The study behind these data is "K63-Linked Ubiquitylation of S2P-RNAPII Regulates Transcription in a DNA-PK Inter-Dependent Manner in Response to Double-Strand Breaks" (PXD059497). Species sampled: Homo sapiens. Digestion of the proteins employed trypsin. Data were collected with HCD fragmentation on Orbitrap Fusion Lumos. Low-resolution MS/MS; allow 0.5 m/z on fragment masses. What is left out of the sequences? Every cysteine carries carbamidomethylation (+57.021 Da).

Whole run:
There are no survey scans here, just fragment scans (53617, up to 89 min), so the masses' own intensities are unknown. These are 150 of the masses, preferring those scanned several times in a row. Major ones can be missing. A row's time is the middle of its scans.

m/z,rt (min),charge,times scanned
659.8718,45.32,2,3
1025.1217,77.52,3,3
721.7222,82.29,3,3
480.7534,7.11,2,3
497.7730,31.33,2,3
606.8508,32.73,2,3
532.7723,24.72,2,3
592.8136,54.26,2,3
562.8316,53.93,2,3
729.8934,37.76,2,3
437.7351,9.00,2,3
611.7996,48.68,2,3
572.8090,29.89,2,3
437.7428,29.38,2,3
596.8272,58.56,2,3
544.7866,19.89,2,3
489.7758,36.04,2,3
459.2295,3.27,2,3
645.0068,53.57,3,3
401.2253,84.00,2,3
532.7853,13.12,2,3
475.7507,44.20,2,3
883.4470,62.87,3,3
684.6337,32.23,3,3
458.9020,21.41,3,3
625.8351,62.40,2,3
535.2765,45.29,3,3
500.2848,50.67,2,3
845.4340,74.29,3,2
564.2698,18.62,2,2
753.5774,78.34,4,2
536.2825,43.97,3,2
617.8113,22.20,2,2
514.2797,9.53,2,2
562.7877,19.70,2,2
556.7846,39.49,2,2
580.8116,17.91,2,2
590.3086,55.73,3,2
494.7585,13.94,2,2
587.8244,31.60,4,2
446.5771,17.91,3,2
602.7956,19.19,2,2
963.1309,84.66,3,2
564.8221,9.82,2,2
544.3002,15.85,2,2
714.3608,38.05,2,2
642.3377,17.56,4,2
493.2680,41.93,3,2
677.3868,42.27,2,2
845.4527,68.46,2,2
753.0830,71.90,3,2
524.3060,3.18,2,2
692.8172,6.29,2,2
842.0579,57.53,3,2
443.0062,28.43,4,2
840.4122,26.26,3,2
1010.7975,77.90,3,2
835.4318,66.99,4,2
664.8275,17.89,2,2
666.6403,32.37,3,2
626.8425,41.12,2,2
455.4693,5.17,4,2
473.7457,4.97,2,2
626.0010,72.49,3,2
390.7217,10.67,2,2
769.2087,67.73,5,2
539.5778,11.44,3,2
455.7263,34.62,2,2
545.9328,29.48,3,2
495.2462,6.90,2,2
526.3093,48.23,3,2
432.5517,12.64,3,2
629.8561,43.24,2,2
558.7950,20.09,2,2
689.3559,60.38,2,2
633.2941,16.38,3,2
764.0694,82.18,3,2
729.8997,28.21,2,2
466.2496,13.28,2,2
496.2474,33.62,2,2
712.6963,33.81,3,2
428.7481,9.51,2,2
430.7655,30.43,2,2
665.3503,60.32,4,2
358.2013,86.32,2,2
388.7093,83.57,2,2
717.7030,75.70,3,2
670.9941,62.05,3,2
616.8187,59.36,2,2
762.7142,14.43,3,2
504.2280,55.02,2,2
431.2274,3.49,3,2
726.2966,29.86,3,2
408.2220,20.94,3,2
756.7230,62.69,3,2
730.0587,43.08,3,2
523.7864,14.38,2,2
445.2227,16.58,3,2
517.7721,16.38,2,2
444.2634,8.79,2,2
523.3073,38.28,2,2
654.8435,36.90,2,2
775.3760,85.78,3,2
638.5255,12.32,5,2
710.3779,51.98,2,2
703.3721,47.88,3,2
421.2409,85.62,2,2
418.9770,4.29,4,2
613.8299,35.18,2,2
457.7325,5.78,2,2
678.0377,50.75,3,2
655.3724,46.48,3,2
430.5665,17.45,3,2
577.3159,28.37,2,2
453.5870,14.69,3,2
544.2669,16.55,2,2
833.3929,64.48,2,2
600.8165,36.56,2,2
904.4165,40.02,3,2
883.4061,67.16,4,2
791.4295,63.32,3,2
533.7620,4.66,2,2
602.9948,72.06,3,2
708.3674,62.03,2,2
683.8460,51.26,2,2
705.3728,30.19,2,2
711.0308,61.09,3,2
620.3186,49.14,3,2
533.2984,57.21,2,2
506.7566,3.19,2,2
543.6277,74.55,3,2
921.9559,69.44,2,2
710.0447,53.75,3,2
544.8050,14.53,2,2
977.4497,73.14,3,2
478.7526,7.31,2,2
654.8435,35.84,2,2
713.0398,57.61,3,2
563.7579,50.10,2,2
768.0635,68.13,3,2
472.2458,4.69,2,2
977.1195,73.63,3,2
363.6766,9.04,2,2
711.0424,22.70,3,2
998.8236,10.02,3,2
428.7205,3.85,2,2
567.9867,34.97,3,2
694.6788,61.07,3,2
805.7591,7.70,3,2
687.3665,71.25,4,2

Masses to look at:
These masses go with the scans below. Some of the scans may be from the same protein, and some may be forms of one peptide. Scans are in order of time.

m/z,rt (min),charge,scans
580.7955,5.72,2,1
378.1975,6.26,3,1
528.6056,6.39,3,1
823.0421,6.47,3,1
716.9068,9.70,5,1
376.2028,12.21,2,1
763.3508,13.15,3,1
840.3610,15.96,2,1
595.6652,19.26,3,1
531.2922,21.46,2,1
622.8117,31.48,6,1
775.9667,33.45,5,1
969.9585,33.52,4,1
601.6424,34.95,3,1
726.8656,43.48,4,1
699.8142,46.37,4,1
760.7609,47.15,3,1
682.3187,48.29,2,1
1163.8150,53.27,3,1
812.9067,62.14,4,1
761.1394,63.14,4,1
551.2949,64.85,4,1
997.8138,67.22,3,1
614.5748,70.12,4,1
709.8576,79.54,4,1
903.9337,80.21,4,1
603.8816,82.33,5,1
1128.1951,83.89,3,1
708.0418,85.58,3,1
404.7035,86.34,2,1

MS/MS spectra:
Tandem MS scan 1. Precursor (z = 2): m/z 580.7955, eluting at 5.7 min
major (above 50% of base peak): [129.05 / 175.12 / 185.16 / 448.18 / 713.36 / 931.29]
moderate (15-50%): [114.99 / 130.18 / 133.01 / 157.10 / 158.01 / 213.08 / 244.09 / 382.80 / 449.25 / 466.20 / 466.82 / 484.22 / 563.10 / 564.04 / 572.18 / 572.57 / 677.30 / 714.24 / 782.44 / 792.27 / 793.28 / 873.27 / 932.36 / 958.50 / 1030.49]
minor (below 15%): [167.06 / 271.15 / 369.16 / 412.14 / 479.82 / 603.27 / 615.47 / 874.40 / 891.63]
Interpretation: LVRDNDCLR, 99%
Source protein: Coilin (COIL, P38432)
Fragment matches: {"157.10": "y1-H2O", "158.01": "y1-NH3", "175.12": "y1", "185.16": "a2", "213.08": "b2", "271.15": "y2-NH3", "369.16": "b3", "448.18": "y3", "449.25": "y3 13C", "466.20": "b4-H2O", "484.22": "b4", "563.10": "y4", "677.30": "y5", "713.36": "b6", "714.24": "b6 13C", "792.27": "y6", "873.27": "b7", "874.40": "b7 13C"}

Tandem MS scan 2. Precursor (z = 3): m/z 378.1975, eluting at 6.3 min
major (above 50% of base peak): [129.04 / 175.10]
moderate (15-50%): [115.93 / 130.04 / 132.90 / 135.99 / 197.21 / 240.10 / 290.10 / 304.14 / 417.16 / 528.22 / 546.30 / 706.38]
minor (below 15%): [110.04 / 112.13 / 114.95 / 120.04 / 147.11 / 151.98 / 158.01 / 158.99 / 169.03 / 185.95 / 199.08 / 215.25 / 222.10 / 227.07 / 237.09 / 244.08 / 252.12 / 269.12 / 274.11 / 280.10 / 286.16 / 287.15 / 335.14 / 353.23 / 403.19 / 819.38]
Interpretation: GQKLCEIER, 99%
Source protein: Protein DEK (DEK, P35659)
Fragment matches: {"169.03": "b2-NH3", "175.10": "y1", "185.95": "b2", "274.11": "y4++", "286.16": "a3 or y2-H2O", "304.14": "y2", "417.16": "y3", "528.22": "y4-H2O", "546.30": "y4", "706.38": "y5", "819.38": "y6"}

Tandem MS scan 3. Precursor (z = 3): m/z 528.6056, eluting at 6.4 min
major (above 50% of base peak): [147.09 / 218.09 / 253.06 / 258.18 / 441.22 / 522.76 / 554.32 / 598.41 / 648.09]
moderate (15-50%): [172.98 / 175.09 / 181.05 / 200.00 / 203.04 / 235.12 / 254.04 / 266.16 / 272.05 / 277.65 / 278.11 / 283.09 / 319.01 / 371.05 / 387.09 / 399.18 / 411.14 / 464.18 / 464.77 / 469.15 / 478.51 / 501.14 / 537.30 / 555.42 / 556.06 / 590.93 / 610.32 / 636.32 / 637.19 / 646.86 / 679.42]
Interpretation: HDSEGKTAFHLAAAK picked at isotope +1, 95%
Source protein: Ankycorbin (RAI14, Q9P0K7)
Fragment matches: {"147.09": "y1", "218.09": "y2", "253.06": "b2", "469.15": "b4", "610.32": "y6"}

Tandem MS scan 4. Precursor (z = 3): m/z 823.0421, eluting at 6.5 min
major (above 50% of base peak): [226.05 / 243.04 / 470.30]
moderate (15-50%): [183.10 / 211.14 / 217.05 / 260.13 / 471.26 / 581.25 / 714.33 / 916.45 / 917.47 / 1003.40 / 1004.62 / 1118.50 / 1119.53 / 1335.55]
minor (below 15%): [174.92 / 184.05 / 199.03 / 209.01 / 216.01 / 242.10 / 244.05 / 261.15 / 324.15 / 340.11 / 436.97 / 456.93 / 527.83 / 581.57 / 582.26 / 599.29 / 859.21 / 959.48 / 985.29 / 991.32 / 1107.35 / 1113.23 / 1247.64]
Interpretation: NQNSSKKESESEDSSDDEPLIK picked at isotope +1, 85%
Source protein: Protein DEK (DEK, P35659)
Fragment matches: {"226.05": "b2-NH3", "242.10": "y2-H2O", "243.04": "b2", "260.13": "y2", "340.11": "b3-NH3", "470.30": "y4", "471.26": "y4 13C", "581.25": "y5-H2O", "599.29": "y5", "714.33": "y6", "916.45": "y8 or b8", "959.48": "y17-H2O++", "1003.40": "y9 or b9", "1118.50": "y10", "1119.53": "y10 13C", "1247.64": "y11"}

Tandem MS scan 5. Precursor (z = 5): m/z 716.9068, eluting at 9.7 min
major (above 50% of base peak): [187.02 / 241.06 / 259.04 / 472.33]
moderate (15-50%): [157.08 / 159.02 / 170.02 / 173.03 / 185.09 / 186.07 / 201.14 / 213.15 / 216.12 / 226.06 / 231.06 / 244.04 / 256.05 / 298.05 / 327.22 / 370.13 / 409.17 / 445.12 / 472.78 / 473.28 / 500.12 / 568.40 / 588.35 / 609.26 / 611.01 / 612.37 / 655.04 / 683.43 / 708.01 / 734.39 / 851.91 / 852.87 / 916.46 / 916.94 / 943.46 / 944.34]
Interpretation: AEQGSEEEGEGEEEEEEGGESKADDPYAHLSKK picked at isotope +1, 90%
Source protein: ATP-binding cassette sub-family F member 1 (ABCF1, Q8NE71)
Fragment matches: {"173.03": "a2", "201.14": "b2", "445.12": "a5", "472.33": "y8++", "568.40": "y16+++", "612.37": "y5", "683.43": "y6", "851.91": "y16++", "916.94": "y17++", "943.46": "y8", "944.34": "y8 13C"}

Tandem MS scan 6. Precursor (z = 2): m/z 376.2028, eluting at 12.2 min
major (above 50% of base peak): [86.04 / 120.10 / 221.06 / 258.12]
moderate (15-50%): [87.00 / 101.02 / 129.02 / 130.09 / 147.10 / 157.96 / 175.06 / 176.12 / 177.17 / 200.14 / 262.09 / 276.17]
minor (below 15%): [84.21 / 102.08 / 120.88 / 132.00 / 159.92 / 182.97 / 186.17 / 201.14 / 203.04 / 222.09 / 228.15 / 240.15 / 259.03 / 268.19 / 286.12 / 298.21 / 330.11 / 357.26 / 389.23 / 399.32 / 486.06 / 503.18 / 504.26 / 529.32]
Interpretation: no confident match

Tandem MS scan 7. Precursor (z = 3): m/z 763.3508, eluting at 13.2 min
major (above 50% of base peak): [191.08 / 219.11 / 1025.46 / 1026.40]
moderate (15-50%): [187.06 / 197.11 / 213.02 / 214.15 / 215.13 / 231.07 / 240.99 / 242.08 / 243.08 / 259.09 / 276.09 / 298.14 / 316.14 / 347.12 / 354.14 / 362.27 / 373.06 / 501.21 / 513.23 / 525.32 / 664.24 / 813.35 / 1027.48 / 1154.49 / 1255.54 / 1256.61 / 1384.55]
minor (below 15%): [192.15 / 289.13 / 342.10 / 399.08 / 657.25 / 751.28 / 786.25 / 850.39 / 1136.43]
Interpretation: AFQLEEGEETEPDCKYSKK, 99%
Source protein: Coilin (COIL, P38432)
Fragment matches: {"191.08": "a2", "219.11": "b2", "347.12": "b3", "362.27": "y3", "513.23": "y8++", "525.32": "y4", "786.25": "y13++", "813.35": "y6", "850.39": "y14++", "1025.46": "y8", "1026.40": "y8 13C", "1154.49": "y9", "1255.54": "y10", "1384.55": "y11"}

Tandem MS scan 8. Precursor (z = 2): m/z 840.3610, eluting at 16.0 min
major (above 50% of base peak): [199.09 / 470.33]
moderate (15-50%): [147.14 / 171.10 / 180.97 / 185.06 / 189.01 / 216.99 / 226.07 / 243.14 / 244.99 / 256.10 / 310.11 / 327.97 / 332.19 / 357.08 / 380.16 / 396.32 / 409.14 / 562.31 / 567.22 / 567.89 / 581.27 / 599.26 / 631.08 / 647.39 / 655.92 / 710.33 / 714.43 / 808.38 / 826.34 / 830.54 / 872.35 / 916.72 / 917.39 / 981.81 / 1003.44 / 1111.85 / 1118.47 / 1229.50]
Interpretation: ESESEDSSDDEPLIK, 99%
Source protein: Protein DEK (DEK, P35659)
Fragment matches: {"147.14": "y1", "189.01": "a2", "199.09": "b2-H2O", "216.99": "b2", "243.14": "y2-NH3", "327.97": "b3-H2O", "470.33": "y4", "562.31": "b5", "581.27": "y5-H2O", "599.26": "y5", "714.43": "y6", "1003.44": "y9", "1118.47": "y10", "1229.50": "y11-H2O"}

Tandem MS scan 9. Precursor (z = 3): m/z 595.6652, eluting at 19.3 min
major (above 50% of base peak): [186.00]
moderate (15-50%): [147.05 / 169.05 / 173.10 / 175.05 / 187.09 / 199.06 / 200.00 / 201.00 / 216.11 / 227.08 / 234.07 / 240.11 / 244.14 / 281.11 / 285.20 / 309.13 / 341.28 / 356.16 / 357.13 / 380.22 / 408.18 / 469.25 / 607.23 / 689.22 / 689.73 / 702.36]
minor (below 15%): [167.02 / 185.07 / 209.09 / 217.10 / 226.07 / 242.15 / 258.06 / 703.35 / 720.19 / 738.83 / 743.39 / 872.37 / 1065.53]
Interpretation: GGGHVAQIYAIRQSISK, 90%
Source protein: Small ribosomal subunit protein uS9 (RPS16, P62249)
Fragment matches: {"147.05": "y1", "216.11": "y2-H2O", "234.07": "y2", "240.11": "b6++", "281.11": "a4", "309.13": "b4", "356.16": "y9+++", "408.18": "b5", "607.23": "b7", "689.73": "y12++", "702.36": "b8-H2O", "703.35": "b8-H2O 13C", "720.19": "b8 or b14++", "738.83": "y13++", "1065.53": "y9"}

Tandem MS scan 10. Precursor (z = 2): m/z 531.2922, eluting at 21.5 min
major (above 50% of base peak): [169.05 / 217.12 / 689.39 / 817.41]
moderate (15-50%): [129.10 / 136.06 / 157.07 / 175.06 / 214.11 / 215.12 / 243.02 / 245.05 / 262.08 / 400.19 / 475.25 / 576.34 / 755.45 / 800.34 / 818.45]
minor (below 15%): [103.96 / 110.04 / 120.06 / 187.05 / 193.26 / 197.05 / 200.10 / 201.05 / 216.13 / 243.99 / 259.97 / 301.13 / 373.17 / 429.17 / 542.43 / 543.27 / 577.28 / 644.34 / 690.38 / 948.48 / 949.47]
Interpretation: LMQLTNVSR, 99%
Source protein: Ankycorbin (RAI14, Q9P0K7)
Fragment matches: {"103.96": "M immonium", "157.07": "y1-H2O", "175.06": "y1", "217.12": "a2", "245.05": "b2", "262.08": "y2", "373.17": "b3", "475.25": "y4", "576.34": "y5", "577.28": "y5 13C", "689.39": "y6", "690.38": "y6 13C", "800.34": "b7", "817.41": "y7", "818.45": "y7 13C", "948.48": "y8", "949.47": "y8 13C"}

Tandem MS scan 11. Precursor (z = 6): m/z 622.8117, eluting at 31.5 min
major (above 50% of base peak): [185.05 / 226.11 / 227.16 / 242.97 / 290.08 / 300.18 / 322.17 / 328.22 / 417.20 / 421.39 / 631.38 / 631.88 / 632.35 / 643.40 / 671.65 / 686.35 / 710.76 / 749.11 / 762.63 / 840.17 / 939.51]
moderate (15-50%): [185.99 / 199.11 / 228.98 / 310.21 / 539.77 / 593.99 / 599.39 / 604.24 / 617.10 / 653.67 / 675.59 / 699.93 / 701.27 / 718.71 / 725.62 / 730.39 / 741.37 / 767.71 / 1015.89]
Interpretation: GGNVFAALIQDQSEEEEEEEKHPPKPAKPEKNR picked at isotope +1, 90%
Source protein: ATP-binding cassette sub-family F member 1 (ABCF1, Q8NE71)
Fragment matches: {"228.98": "b3", "328.22": "b4", "417.20": "y3", "617.10": "b7", "643.40": "y5", "730.39": "b8", "939.51": "y8"}

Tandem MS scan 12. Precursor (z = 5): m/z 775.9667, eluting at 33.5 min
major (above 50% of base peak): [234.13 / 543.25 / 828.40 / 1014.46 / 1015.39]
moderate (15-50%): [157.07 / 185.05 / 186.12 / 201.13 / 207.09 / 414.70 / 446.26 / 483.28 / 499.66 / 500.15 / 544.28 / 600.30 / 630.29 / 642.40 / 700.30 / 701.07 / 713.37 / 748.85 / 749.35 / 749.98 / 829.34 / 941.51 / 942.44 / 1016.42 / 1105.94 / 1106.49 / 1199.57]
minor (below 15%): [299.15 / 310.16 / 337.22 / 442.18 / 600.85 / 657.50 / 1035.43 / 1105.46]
Interpretation: SPKEAEADLSFDSYHSTQTDLGPSLGKPGETSPPDSK, 90%
Source protein: Ankycorbin (RAI14, Q9P0K7)
Fragment matches: {"157.07": "a2 or b3++", "185.05": "b2", "234.13": "y2", "414.70": "b8++", "442.18": "b4", "446.26": "y4", "543.25": "y5", "544.28": "y5 13C", "600.30": "y12++", "630.29": "y6", "642.40": "b6", "700.30": "y14++", "713.37": "b7", "749.35": "y15++", "828.40": "b8", "829.34": "b8 13C", "941.51": "b9", "942.44": "y19++", "1014.46": "y10", "1015.39": "y10 13C", "1105.94": "b20++", "1199.57": "y12"}

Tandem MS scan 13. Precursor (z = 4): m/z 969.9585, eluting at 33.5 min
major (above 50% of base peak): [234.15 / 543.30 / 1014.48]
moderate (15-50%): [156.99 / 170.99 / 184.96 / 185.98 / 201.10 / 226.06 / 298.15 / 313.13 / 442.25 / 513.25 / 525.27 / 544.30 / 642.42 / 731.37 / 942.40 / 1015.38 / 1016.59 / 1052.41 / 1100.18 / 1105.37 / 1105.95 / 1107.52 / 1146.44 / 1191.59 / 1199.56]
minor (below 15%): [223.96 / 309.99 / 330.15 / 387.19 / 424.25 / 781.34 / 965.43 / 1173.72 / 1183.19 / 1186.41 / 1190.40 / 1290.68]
Interpretation: SPKEAEADLSFDSYHSTQTDLGPSLGKPGETSPPDSK picked at isotope +1, 90%
Source protein: Ankycorbin (RAI14, Q9P0K7)
Fragment matches: {"156.99": "b3++ or a2", "184.96": "b2", "234.15": "y2", "313.13": "b3", "424.25": "b4-H2O", "442.25": "b4", "513.25": "b5", "525.27": "y5-H2O", "543.30": "y5", "544.30": "y5 13C", "642.42": "b6", "731.37": "y7", "942.40": "y19++", "965.43": "precursor-H2O++++", "1014.48": "y10", "1015.38": "y10 13C", "1100.18": "y22++", "1105.37": "b20++", "1190.40": "b22++", "1199.56": "y12", "1290.68": "b12"}

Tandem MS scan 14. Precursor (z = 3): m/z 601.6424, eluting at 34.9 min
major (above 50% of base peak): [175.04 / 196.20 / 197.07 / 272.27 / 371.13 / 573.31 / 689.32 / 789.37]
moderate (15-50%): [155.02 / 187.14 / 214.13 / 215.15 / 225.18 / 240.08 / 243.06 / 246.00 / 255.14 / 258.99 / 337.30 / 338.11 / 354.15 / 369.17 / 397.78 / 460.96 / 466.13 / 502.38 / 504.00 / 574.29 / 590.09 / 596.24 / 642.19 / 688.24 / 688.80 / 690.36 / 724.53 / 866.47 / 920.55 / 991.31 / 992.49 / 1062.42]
Interpretation: QLLEEKAAMTDAMVPR, 99%
Source protein: Ankycorbin (RAI14, Q9P0K7)
Fragment matches: {"175.04": "y1", "214.13": "a2", "225.18": "b2-NH3", "272.27": "y2", "337.30": "b3-H2O", "338.11": "b3-NH3", "354.15": "y3-NH3", "371.13": "y3", "397.78": "y11+++ or b7-H2O++", "460.96": "y8++", "466.13": "b4-H2O", "502.38": "y4", "573.31": "y5", "574.29": "y5 13C", "596.24": "b5-NH3 or y11++", "642.19": "b12-H2O++", "688.24": "y6", "789.37": "y7", "920.55": "y8", "991.31": "y9", "992.49": "y9 13C", "1062.42": "y10"}

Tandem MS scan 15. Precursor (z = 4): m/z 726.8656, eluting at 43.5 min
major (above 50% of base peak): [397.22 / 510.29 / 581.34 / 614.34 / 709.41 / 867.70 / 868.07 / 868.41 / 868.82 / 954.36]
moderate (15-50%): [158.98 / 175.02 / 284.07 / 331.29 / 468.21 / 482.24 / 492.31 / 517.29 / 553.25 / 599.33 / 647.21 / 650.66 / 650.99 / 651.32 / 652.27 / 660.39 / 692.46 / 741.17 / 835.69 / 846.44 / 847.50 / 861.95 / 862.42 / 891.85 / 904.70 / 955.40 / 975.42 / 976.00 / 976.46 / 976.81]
Interpretation: SSQPPADRDPAPFRAEPTHWCLLVR picked at isotope +1, 90%
Source protein: Cleavage and polyadenylation specificity factor subunit 1 (CPSF1, Q10570)
Fragment matches: {"158.98": "W immonium", "175.02": "b2 or y1", "482.24": "y4-H2O", "492.31": "y7++", "650.99": "y16+++", "660.39": "y5", "741.17": "y18+++", "835.69": "y21+++", "846.44": "y6", "861.95": "b16++", "868.07": "y22+++", "891.85": "y14++", "954.36": "b9", "955.40": "b9 13C", "976.00": "y16++"}

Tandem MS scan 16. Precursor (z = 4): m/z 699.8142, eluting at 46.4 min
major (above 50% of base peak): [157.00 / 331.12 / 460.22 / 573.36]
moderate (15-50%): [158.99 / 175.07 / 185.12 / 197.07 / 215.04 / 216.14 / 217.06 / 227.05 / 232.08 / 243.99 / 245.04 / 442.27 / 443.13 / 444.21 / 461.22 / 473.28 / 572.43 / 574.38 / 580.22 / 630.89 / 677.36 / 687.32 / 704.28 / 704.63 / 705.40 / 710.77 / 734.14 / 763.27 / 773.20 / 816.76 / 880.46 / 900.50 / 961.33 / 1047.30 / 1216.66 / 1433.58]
Interpretation: EDETRYHNEMKSWEEQMIEVGR, 90%
Source protein: Transcription factor A, mitochondrial (TFAM, Q00059)
Fragment matches: {"157.00": "y1-H2O", "158.99": "W immonium", "175.07": "y1", "215.04": "y2-NH3", "217.06": "a2", "227.05": "b2-H2O", "232.08": "y2", "245.04": "b2", "331.12": "y3", "442.27": "y4-H2O", "443.13": "y4-NH3", "460.22": "y4", "461.22": "y4 13C", "573.36": "y5", "574.38": "y5 13C", "687.32": "y6-NH3", "704.28": "y6", "961.33": "y8", "1047.30": "b16++", "1433.58": "b11"}

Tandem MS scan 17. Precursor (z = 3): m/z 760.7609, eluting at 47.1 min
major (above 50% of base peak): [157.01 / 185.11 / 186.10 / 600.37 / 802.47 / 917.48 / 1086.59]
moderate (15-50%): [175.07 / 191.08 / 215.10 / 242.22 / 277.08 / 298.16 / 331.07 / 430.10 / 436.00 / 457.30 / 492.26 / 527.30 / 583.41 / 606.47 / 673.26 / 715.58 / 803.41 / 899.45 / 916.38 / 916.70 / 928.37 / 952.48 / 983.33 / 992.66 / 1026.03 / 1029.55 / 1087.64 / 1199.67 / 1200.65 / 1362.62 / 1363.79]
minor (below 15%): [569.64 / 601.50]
Interpretation: IALKSGYGKYLGINSDGLVVGR, 99%
Source protein: Protein FRG1 (FRG1, Q14331)
Fragment matches: {"157.01": "y1-H2O or a2", "175.07": "y1", "185.11": "b2", "215.10": "y2-NH3", "298.16": "b3", "331.07": "y3", "430.10": "y4", "583.41": "y6-NH3", "600.37": "y6", "601.50": "y6 13C", "802.47": "y8", "803.41": "y8 13C", "899.45": "y9-NH3", "916.38": "y9", "917.48": "b18-H2O++ or b18-NH3++", "928.37": "y18++", "1029.55": "y10", "1086.59": "y11", "1087.64": "y11 13C", "1199.67": "y12", "1362.62": "y13", "1363.79": "y13 13C"}

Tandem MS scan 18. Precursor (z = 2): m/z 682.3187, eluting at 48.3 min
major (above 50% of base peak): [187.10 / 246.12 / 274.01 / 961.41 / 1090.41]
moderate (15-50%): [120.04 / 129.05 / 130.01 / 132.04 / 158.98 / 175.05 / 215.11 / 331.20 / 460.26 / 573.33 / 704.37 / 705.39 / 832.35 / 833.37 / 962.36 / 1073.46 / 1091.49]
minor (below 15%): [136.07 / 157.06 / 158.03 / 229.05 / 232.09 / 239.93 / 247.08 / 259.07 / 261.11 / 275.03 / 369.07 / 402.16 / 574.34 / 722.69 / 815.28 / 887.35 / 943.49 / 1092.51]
Against scan 16, the neutral mass is about 1432.60 Da lighter. The peaks in common include scan 16's y1, y2, y3, y4, y5, y6 and y8.
Interpretation: SWEEQMIEVGR, 99%
Source protein: Transcription factor A, mitochondrial (TFAM, Q00059)
Fragment matches: {"157.06": "y1-H2O", "158.98": "W immonium", "175.05": "y1", "215.11": "y2-NH3", "232.09": "y2", "246.12": "a2", "274.01": "b2", "331.20": "y3", "460.26": "y4", "573.33": "y5", "704.37": "y6", "705.39": "y6 13C", "815.28": "y7-NH3", "832.35": "y7", "833.37": "y7 13C", "887.35": "b7-NH3", "943.49": "y8-H2O", "961.41": "y8", "962.36": "y8 13C", "1073.46": "y9-NH3", "1090.41": "y9", "1091.49": "y9 13C"}

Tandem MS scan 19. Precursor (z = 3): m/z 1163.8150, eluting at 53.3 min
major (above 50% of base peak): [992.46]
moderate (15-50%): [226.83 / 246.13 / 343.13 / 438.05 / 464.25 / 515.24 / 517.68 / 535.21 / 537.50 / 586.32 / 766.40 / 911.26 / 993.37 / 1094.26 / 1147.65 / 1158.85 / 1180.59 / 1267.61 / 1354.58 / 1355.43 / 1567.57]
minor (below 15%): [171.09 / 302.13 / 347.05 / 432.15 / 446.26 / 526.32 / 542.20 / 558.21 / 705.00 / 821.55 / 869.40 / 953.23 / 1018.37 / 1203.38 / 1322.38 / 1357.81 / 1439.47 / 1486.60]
Interpretation: TSGTTSSSSDSSAESDDQCLMSSSTPECAAGFLK picked at isotope +1, 90%
Source protein: Coilin (COIL, P38432)
Fragment matches: {"171.09": "b2-H2O", "246.13": "b3", "347.05": "b4", "446.26": "y4-H2O", "464.25": "y4", "535.21": "b6 or y5", "766.40": "y7", "911.26": "b10", "992.46": "y9", "993.37": "y9 13C", "1180.59": "y11", "1267.61": "y12", "1354.58": "y13", "1355.43": "y13 13C"}

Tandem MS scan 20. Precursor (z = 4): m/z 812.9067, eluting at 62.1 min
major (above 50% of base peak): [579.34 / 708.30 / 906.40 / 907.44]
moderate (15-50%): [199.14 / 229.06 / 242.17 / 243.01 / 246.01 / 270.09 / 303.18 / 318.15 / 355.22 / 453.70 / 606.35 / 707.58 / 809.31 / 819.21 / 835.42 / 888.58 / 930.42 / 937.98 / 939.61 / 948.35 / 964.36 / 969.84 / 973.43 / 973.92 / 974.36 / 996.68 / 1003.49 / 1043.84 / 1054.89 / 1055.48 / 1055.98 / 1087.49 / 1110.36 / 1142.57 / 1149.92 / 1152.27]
Interpretation: LKIGFFNQQYAEQLRM[Oxidation]EETPTEYLQR, 90%
Source protein: ATP-binding cassette sub-family F member 1 (ABCF1, Q8NE71)
Fragment matches: {"242.17": "b2", "303.18": "y2", "355.22": "b3", "453.70": "y7++", "579.34": "y4", "708.30": "y5", "809.31": "y6", "906.40": "y7", "907.44": "y7 13C", "930.42": "b8-H2O", "948.35": "b8", "969.84": "y15++", "1003.49": "y24+++", "1087.49": "y17++"}

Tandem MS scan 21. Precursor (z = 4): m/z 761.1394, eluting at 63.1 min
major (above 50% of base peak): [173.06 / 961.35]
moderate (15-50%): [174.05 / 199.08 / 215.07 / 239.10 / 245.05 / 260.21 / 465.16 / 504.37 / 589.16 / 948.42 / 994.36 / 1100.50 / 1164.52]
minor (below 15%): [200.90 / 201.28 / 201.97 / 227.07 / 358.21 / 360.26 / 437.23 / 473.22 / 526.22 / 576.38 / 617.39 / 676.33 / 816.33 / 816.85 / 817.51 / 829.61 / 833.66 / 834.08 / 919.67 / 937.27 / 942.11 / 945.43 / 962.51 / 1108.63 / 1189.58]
Relative to scan 10, this peptide measures about 1979.96 Da heavier. Shared peaks include scan 10's y5, y7 and y8.
Interpretation: SLEDVTAEYIHKAEHEKLMQLTNVSR, 90%
Source protein: Ankycorbin (RAI14, Q9P0K7)
Fragment matches: {"173.06": "a2", "201.28": "b2", "245.05": "y2-NH3", "526.22": "b5-H2O", "576.38": "y5", "617.39": "a6", "817.51": "y7", "833.66": "y21+++", "948.42": "y8", "961.35": "y16++", "1189.58": "y10"}

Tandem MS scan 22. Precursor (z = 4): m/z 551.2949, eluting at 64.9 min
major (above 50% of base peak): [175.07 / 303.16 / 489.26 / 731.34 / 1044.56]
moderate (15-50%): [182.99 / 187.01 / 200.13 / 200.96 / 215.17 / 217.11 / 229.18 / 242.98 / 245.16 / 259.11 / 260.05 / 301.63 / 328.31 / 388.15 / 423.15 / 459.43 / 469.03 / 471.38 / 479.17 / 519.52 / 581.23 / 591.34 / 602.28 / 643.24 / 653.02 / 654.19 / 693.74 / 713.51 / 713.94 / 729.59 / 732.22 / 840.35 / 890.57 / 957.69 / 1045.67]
Interpretation: MKQVEELYHSLLELGEKR, 99%
Source protein: Spectrin alpha chain, non-erythrocytic 1 (SPTAN1, Q13813)
Fragment matches: {"175.07": "y1", "242.98": "b2-NH3", "245.16": "y4++", "260.05": "b2", "301.63": "y5++", "303.16": "y2", "388.15": "b3", "479.17": "y8++", "489.26": "y4", "591.34": "y10++", "602.28": "y5", "729.59": "y12++", "731.34": "y6", "732.22": "y6 13C", "840.35": "b7-H2O", "957.69": "y8", "1044.56": "y9", "1045.67": "y9 13C"}

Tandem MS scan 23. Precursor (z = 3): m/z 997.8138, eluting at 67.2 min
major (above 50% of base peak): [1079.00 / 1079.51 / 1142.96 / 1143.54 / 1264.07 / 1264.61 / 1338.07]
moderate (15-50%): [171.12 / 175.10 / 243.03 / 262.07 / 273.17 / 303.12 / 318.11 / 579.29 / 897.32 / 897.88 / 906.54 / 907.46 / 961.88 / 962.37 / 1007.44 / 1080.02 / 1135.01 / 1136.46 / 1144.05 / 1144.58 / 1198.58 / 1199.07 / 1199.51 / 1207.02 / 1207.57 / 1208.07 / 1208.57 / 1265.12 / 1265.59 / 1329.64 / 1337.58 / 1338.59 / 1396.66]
Interpretation: IGFFNQQYAEQLRMEETPTEYLQR, 99%
Source protein: ATP-binding cassette sub-family F member 1 (ABCF1, Q8NE71)
Fragment matches: {"171.12": "b2", "175.10": "y1", "303.12": "y2", "318.11": "b3", "579.29": "y4 or b5", "897.88": "y14++", "906.54": "y7", "907.46": "y7 13C", "962.37": "y15++", "1007.44": "y8", "1079.51": "y17++", "1136.46": "y9", "1143.54": "y18++", "1198.58": "b10", "1207.02": "y19++ or b20++", "1264.07": "y20++", "1265.59": "y10", "1338.07": "y21++", "1396.66": "y11"}

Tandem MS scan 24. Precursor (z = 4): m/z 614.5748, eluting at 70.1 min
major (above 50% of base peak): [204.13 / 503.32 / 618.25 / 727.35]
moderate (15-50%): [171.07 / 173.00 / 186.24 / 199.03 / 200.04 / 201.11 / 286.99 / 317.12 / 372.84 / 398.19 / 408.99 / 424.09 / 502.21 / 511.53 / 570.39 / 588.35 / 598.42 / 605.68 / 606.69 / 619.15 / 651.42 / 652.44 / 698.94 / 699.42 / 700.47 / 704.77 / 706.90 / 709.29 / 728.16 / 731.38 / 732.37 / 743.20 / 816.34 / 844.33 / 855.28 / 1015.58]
Interpretation: NDDRLLQAVENGDAEKVASLLGK, 90%
Source protein: Ankycorbin (RAI14, Q9P0K7)
Fragment matches: {"173.00": "b3++", "204.13": "y2", "317.12": "y3 or a3", "570.39": "y6-H2O", "588.35": "y6", "651.42": "y13++", "652.44": "y19+++", "704.77": "y20+++", "706.90": "y14-H2O++", "709.29": "b6-H2O", "727.35": "b6", "728.16": "b6 13C", "855.28": "b7", "1015.58": "y10"}

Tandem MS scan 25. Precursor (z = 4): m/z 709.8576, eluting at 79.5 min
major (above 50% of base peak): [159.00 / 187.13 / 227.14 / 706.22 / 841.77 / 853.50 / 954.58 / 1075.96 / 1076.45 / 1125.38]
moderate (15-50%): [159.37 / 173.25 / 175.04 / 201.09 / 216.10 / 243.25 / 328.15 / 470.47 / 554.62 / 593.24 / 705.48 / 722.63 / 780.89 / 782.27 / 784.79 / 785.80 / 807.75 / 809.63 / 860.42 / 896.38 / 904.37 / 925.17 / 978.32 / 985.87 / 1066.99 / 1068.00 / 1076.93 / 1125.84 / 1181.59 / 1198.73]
Interpretation: WGTIEVENTTHCEFAYLRDLLIR, 90%
Source protein: Septin-9 (SEPTIN9, Q9UHD8)
Fragment matches: {"159.00": "W immonium", "173.25": "b3++", "175.04": "y1", "216.10": "a2", "470.47": "y11+++", "784.79": "y12++", "853.50": "y13++", "904.37": "y14++", "954.58": "y15++", "1066.99": "y17-H2O++", "1076.45": "y17++", "1125.38": "y18++"}

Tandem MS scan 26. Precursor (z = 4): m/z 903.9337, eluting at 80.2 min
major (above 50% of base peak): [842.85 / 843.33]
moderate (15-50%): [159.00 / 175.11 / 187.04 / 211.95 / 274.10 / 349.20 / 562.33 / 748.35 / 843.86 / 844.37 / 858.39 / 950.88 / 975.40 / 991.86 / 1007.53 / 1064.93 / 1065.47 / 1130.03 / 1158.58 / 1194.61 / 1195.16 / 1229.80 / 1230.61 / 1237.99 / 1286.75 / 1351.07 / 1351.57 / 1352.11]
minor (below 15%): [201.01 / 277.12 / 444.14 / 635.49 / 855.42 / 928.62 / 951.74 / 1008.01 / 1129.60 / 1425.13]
Interpretation: ASAFNSWFENAEEDLTDPVRCNSLEEIKALR picked at isotope +1, 90%
Source protein: Spectrin alpha chain, non-erythrocytic 1 (SPTAN1, Q13813)
Fragment matches: {"175.11": "y1", "349.20": "a4", "843.33": "y14++", "858.39": "y7 or y22+++", "950.88": "y16++", "1007.53": "y17++", "1065.47": "y18++", "1130.03": "y19++", "1229.80": "y21++", "1286.75": "y22++", "1351.07": "y23++", "1425.13": "y24++"}

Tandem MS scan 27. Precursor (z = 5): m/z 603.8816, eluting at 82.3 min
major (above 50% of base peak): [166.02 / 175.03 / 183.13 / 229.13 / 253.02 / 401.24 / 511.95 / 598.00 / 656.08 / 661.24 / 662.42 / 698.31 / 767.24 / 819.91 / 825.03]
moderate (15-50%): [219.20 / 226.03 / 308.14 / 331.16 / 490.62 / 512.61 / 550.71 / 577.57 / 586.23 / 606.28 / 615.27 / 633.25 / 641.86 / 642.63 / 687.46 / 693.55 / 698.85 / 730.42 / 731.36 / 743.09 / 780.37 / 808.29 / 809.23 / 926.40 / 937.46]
Interpretation: ERDLFFELDAMDHLESFIAECDRR picked at isotope +1, 99%
Source protein: Putative RNA-binding protein Luc7-like 1 (LUC7L, Q9NQ29)
Fragment matches: {"175.03": "y1", "331.16": "y2", "606.28": "y4", "661.24": "b5", "767.24": "y12++", "808.29": "b6", "937.46": "b7"}

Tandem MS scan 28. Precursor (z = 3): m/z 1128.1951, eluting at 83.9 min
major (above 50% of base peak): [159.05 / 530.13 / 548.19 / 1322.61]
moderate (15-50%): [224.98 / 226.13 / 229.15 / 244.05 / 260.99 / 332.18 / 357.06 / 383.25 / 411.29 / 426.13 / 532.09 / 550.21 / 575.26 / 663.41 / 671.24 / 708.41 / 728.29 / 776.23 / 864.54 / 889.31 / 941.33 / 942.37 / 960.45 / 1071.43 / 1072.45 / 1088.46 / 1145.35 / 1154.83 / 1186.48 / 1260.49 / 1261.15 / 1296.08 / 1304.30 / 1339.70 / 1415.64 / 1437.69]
Interpretation: ENMEAISPLKNGMVEDWDSFQAILDHTYK picked at isotope +1, 85%
Source protein: Actin-like protein 6A (ACTL6A, O96019)
Fragment matches: {"159.05": "W immonium", "244.05": "b2", "332.18": "y5++", "357.06": "b3-H2O", "411.29": "y3", "548.19": "y4", "575.26": "b5", "663.41": "y5", "671.24": "b6-NH3", "708.41": "b13++", "776.23": "y6", "889.31": "y7", "960.45": "y8", "1088.46": "y9", "1304.30": "y22++", "1322.61": "y11", "1415.64": "b13", "1437.69": "y12"}

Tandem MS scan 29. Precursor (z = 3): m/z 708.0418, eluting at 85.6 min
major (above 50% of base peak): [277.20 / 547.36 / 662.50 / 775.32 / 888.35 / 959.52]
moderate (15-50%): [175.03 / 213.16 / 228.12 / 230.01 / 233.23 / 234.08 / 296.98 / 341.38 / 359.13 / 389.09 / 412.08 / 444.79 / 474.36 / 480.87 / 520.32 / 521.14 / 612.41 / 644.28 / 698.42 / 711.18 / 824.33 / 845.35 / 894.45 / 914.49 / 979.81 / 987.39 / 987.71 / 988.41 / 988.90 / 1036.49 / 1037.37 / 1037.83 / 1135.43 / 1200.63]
Interpretation: FEVLRENVVNFIDCLVR, 99%
Source protein: Origin recognition complex subunit 3 (ORC3, Q9UBD5)
Fragment matches: {"175.03": "y1", "277.20": "b2", "444.79": "b7++", "547.36": "y4", "644.28": "y5-H2O", "662.50": "y5", "775.32": "y6", "888.35": "b7", "914.49": "y15-H2O++", "987.39": "b8", "988.41": "y16++", "1036.49": "y8", "1037.37": "y8 13C", "1135.43": "y9", "1200.63": "b10"}

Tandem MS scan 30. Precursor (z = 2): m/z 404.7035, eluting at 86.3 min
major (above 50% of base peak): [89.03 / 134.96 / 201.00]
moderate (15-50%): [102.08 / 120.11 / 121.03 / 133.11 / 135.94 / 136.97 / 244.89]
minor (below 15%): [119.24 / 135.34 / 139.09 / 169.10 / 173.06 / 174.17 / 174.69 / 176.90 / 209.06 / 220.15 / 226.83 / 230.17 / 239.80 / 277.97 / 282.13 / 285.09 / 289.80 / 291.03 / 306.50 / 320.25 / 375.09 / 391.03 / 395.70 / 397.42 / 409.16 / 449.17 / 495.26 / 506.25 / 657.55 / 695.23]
Interpretation: no peptide assigned

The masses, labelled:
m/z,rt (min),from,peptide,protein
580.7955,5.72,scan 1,LVRDNDCLR,COIL
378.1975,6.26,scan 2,GQKLCEIER,DEK
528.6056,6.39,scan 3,HDSEGKTAFHLAAAK picked at isotope +1,RAI14
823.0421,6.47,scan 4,NQNSSKKESESEDSSDDEPLIK picked at isotope +1,DEK
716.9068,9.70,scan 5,AEQGSEEEGEGEEEEEEGGESKADDPYAHLSKK picked at isotope +1,ABCF1
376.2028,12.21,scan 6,unknown,-
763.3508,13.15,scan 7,AFQLEEGEETEPDCKYSKK,COIL
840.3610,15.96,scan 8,ESESEDSSDDEPLIK,DEK
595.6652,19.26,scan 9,GGGHVAQIYAIRQSISK,RPS16
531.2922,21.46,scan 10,LMQLTNVSR,RAI14
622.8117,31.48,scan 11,GGNVFAALIQDQSEEEEEEEKHPPKPAKPEKNR picked at isotope +1,ABCF1
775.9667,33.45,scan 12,SPKEAEADLSFDSYHSTQTDLGPSLGKPGETSPPDSK,RAI14
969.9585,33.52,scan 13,SPKEAEADLSFDSYHSTQTDLGPSLGKPGETSPPDSK picked at isotope +1,RAI14
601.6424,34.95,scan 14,QLLEEKAAMTDAMVPR,RAI14
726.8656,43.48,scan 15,SSQPPADRDPAPFRAEPTHWCLLVR picked at isotope +1,CPSF1
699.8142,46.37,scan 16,EDETRYHNEMKSWEEQMIEVGR,TFAM
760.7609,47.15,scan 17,IALKSGYGKYLGINSDGLVVGR,FRG1
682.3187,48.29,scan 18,SWEEQMIEVGR,TFAM
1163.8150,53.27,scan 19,TSGTTSSSSDSSAESDDQCLMSSSTPECAAGFLK picked at isotope +1,COIL
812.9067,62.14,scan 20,LKIGFFNQQYAEQLRM[Oxidation]EETPTEYLQR,ABCF1
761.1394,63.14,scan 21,SLEDVTAEYIHKAEHEKLMQLTNVSR,RAI14
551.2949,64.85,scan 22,MKQVEELYHSLLELGEKR,SPTAN1
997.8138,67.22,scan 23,IGFFNQQYAEQLRMEETPTEYLQR,ABCF1
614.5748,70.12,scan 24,NDDRLLQAVENGDAEKVASLLGK,RAI14
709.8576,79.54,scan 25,WGTIEVENTTHCEFAYLRDLLIR,SEPTIN9
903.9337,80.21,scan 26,ASAFNSWFENAEEDLTDPVRCNSLEEIKALR picked at isotope +1,SPTAN1
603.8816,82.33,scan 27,ERDLFFELDAMDHLESFIAECDRR picked at isotope +1,LUC7L
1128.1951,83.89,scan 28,ENMEAISPLKNGMVEDWDSFQAILDHTYK picked at isotope +1,ACTL6A
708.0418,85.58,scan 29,FEVLRENVVNFIDCLVR,ORC3
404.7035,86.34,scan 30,unknown,-

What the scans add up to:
- Scans 1, 7 and 19: 3 peptides of Coilin (COIL, P38432). These scans cover residues 74-82, 113-131 and 309-342 of its 576 residues.
- Scans 2, 4 and 8: 3 peptides of Protein DEK (DEK, P35659). These scans cover residues 85-93 and 293-314 of its 375 residues.
- Scans 3, 10, 12, 13, 14, 21 and 24: 6 peptides of Ankycorbin (RAI14, Q9P0K7). These scans cover residues 19-41, 49-63, 374-410, 667-692 and 771-786 of its 980 residues.
- Scans 5, 11, 20 and 23: 4 peptides of ATP-binding cassette sub-family F member 1 (ABCF1, Q8NE71). These scans cover residues 128-160, 224-256 and 688-713 of its 845 residues.
- Scans 16 and 18: 2 peptides of Transcription factor A, mitochondrial (TFAM, Q00059). These scans cover residues 206-227 of its 246 residues.
- Scans 22 and 26: 2 peptides of Spectrin alpha chain, non-erythrocytic 1 (SPTAN1, Q13813). These scans cover residues 1066-1083 and 2100-2130 of its 2472 residues.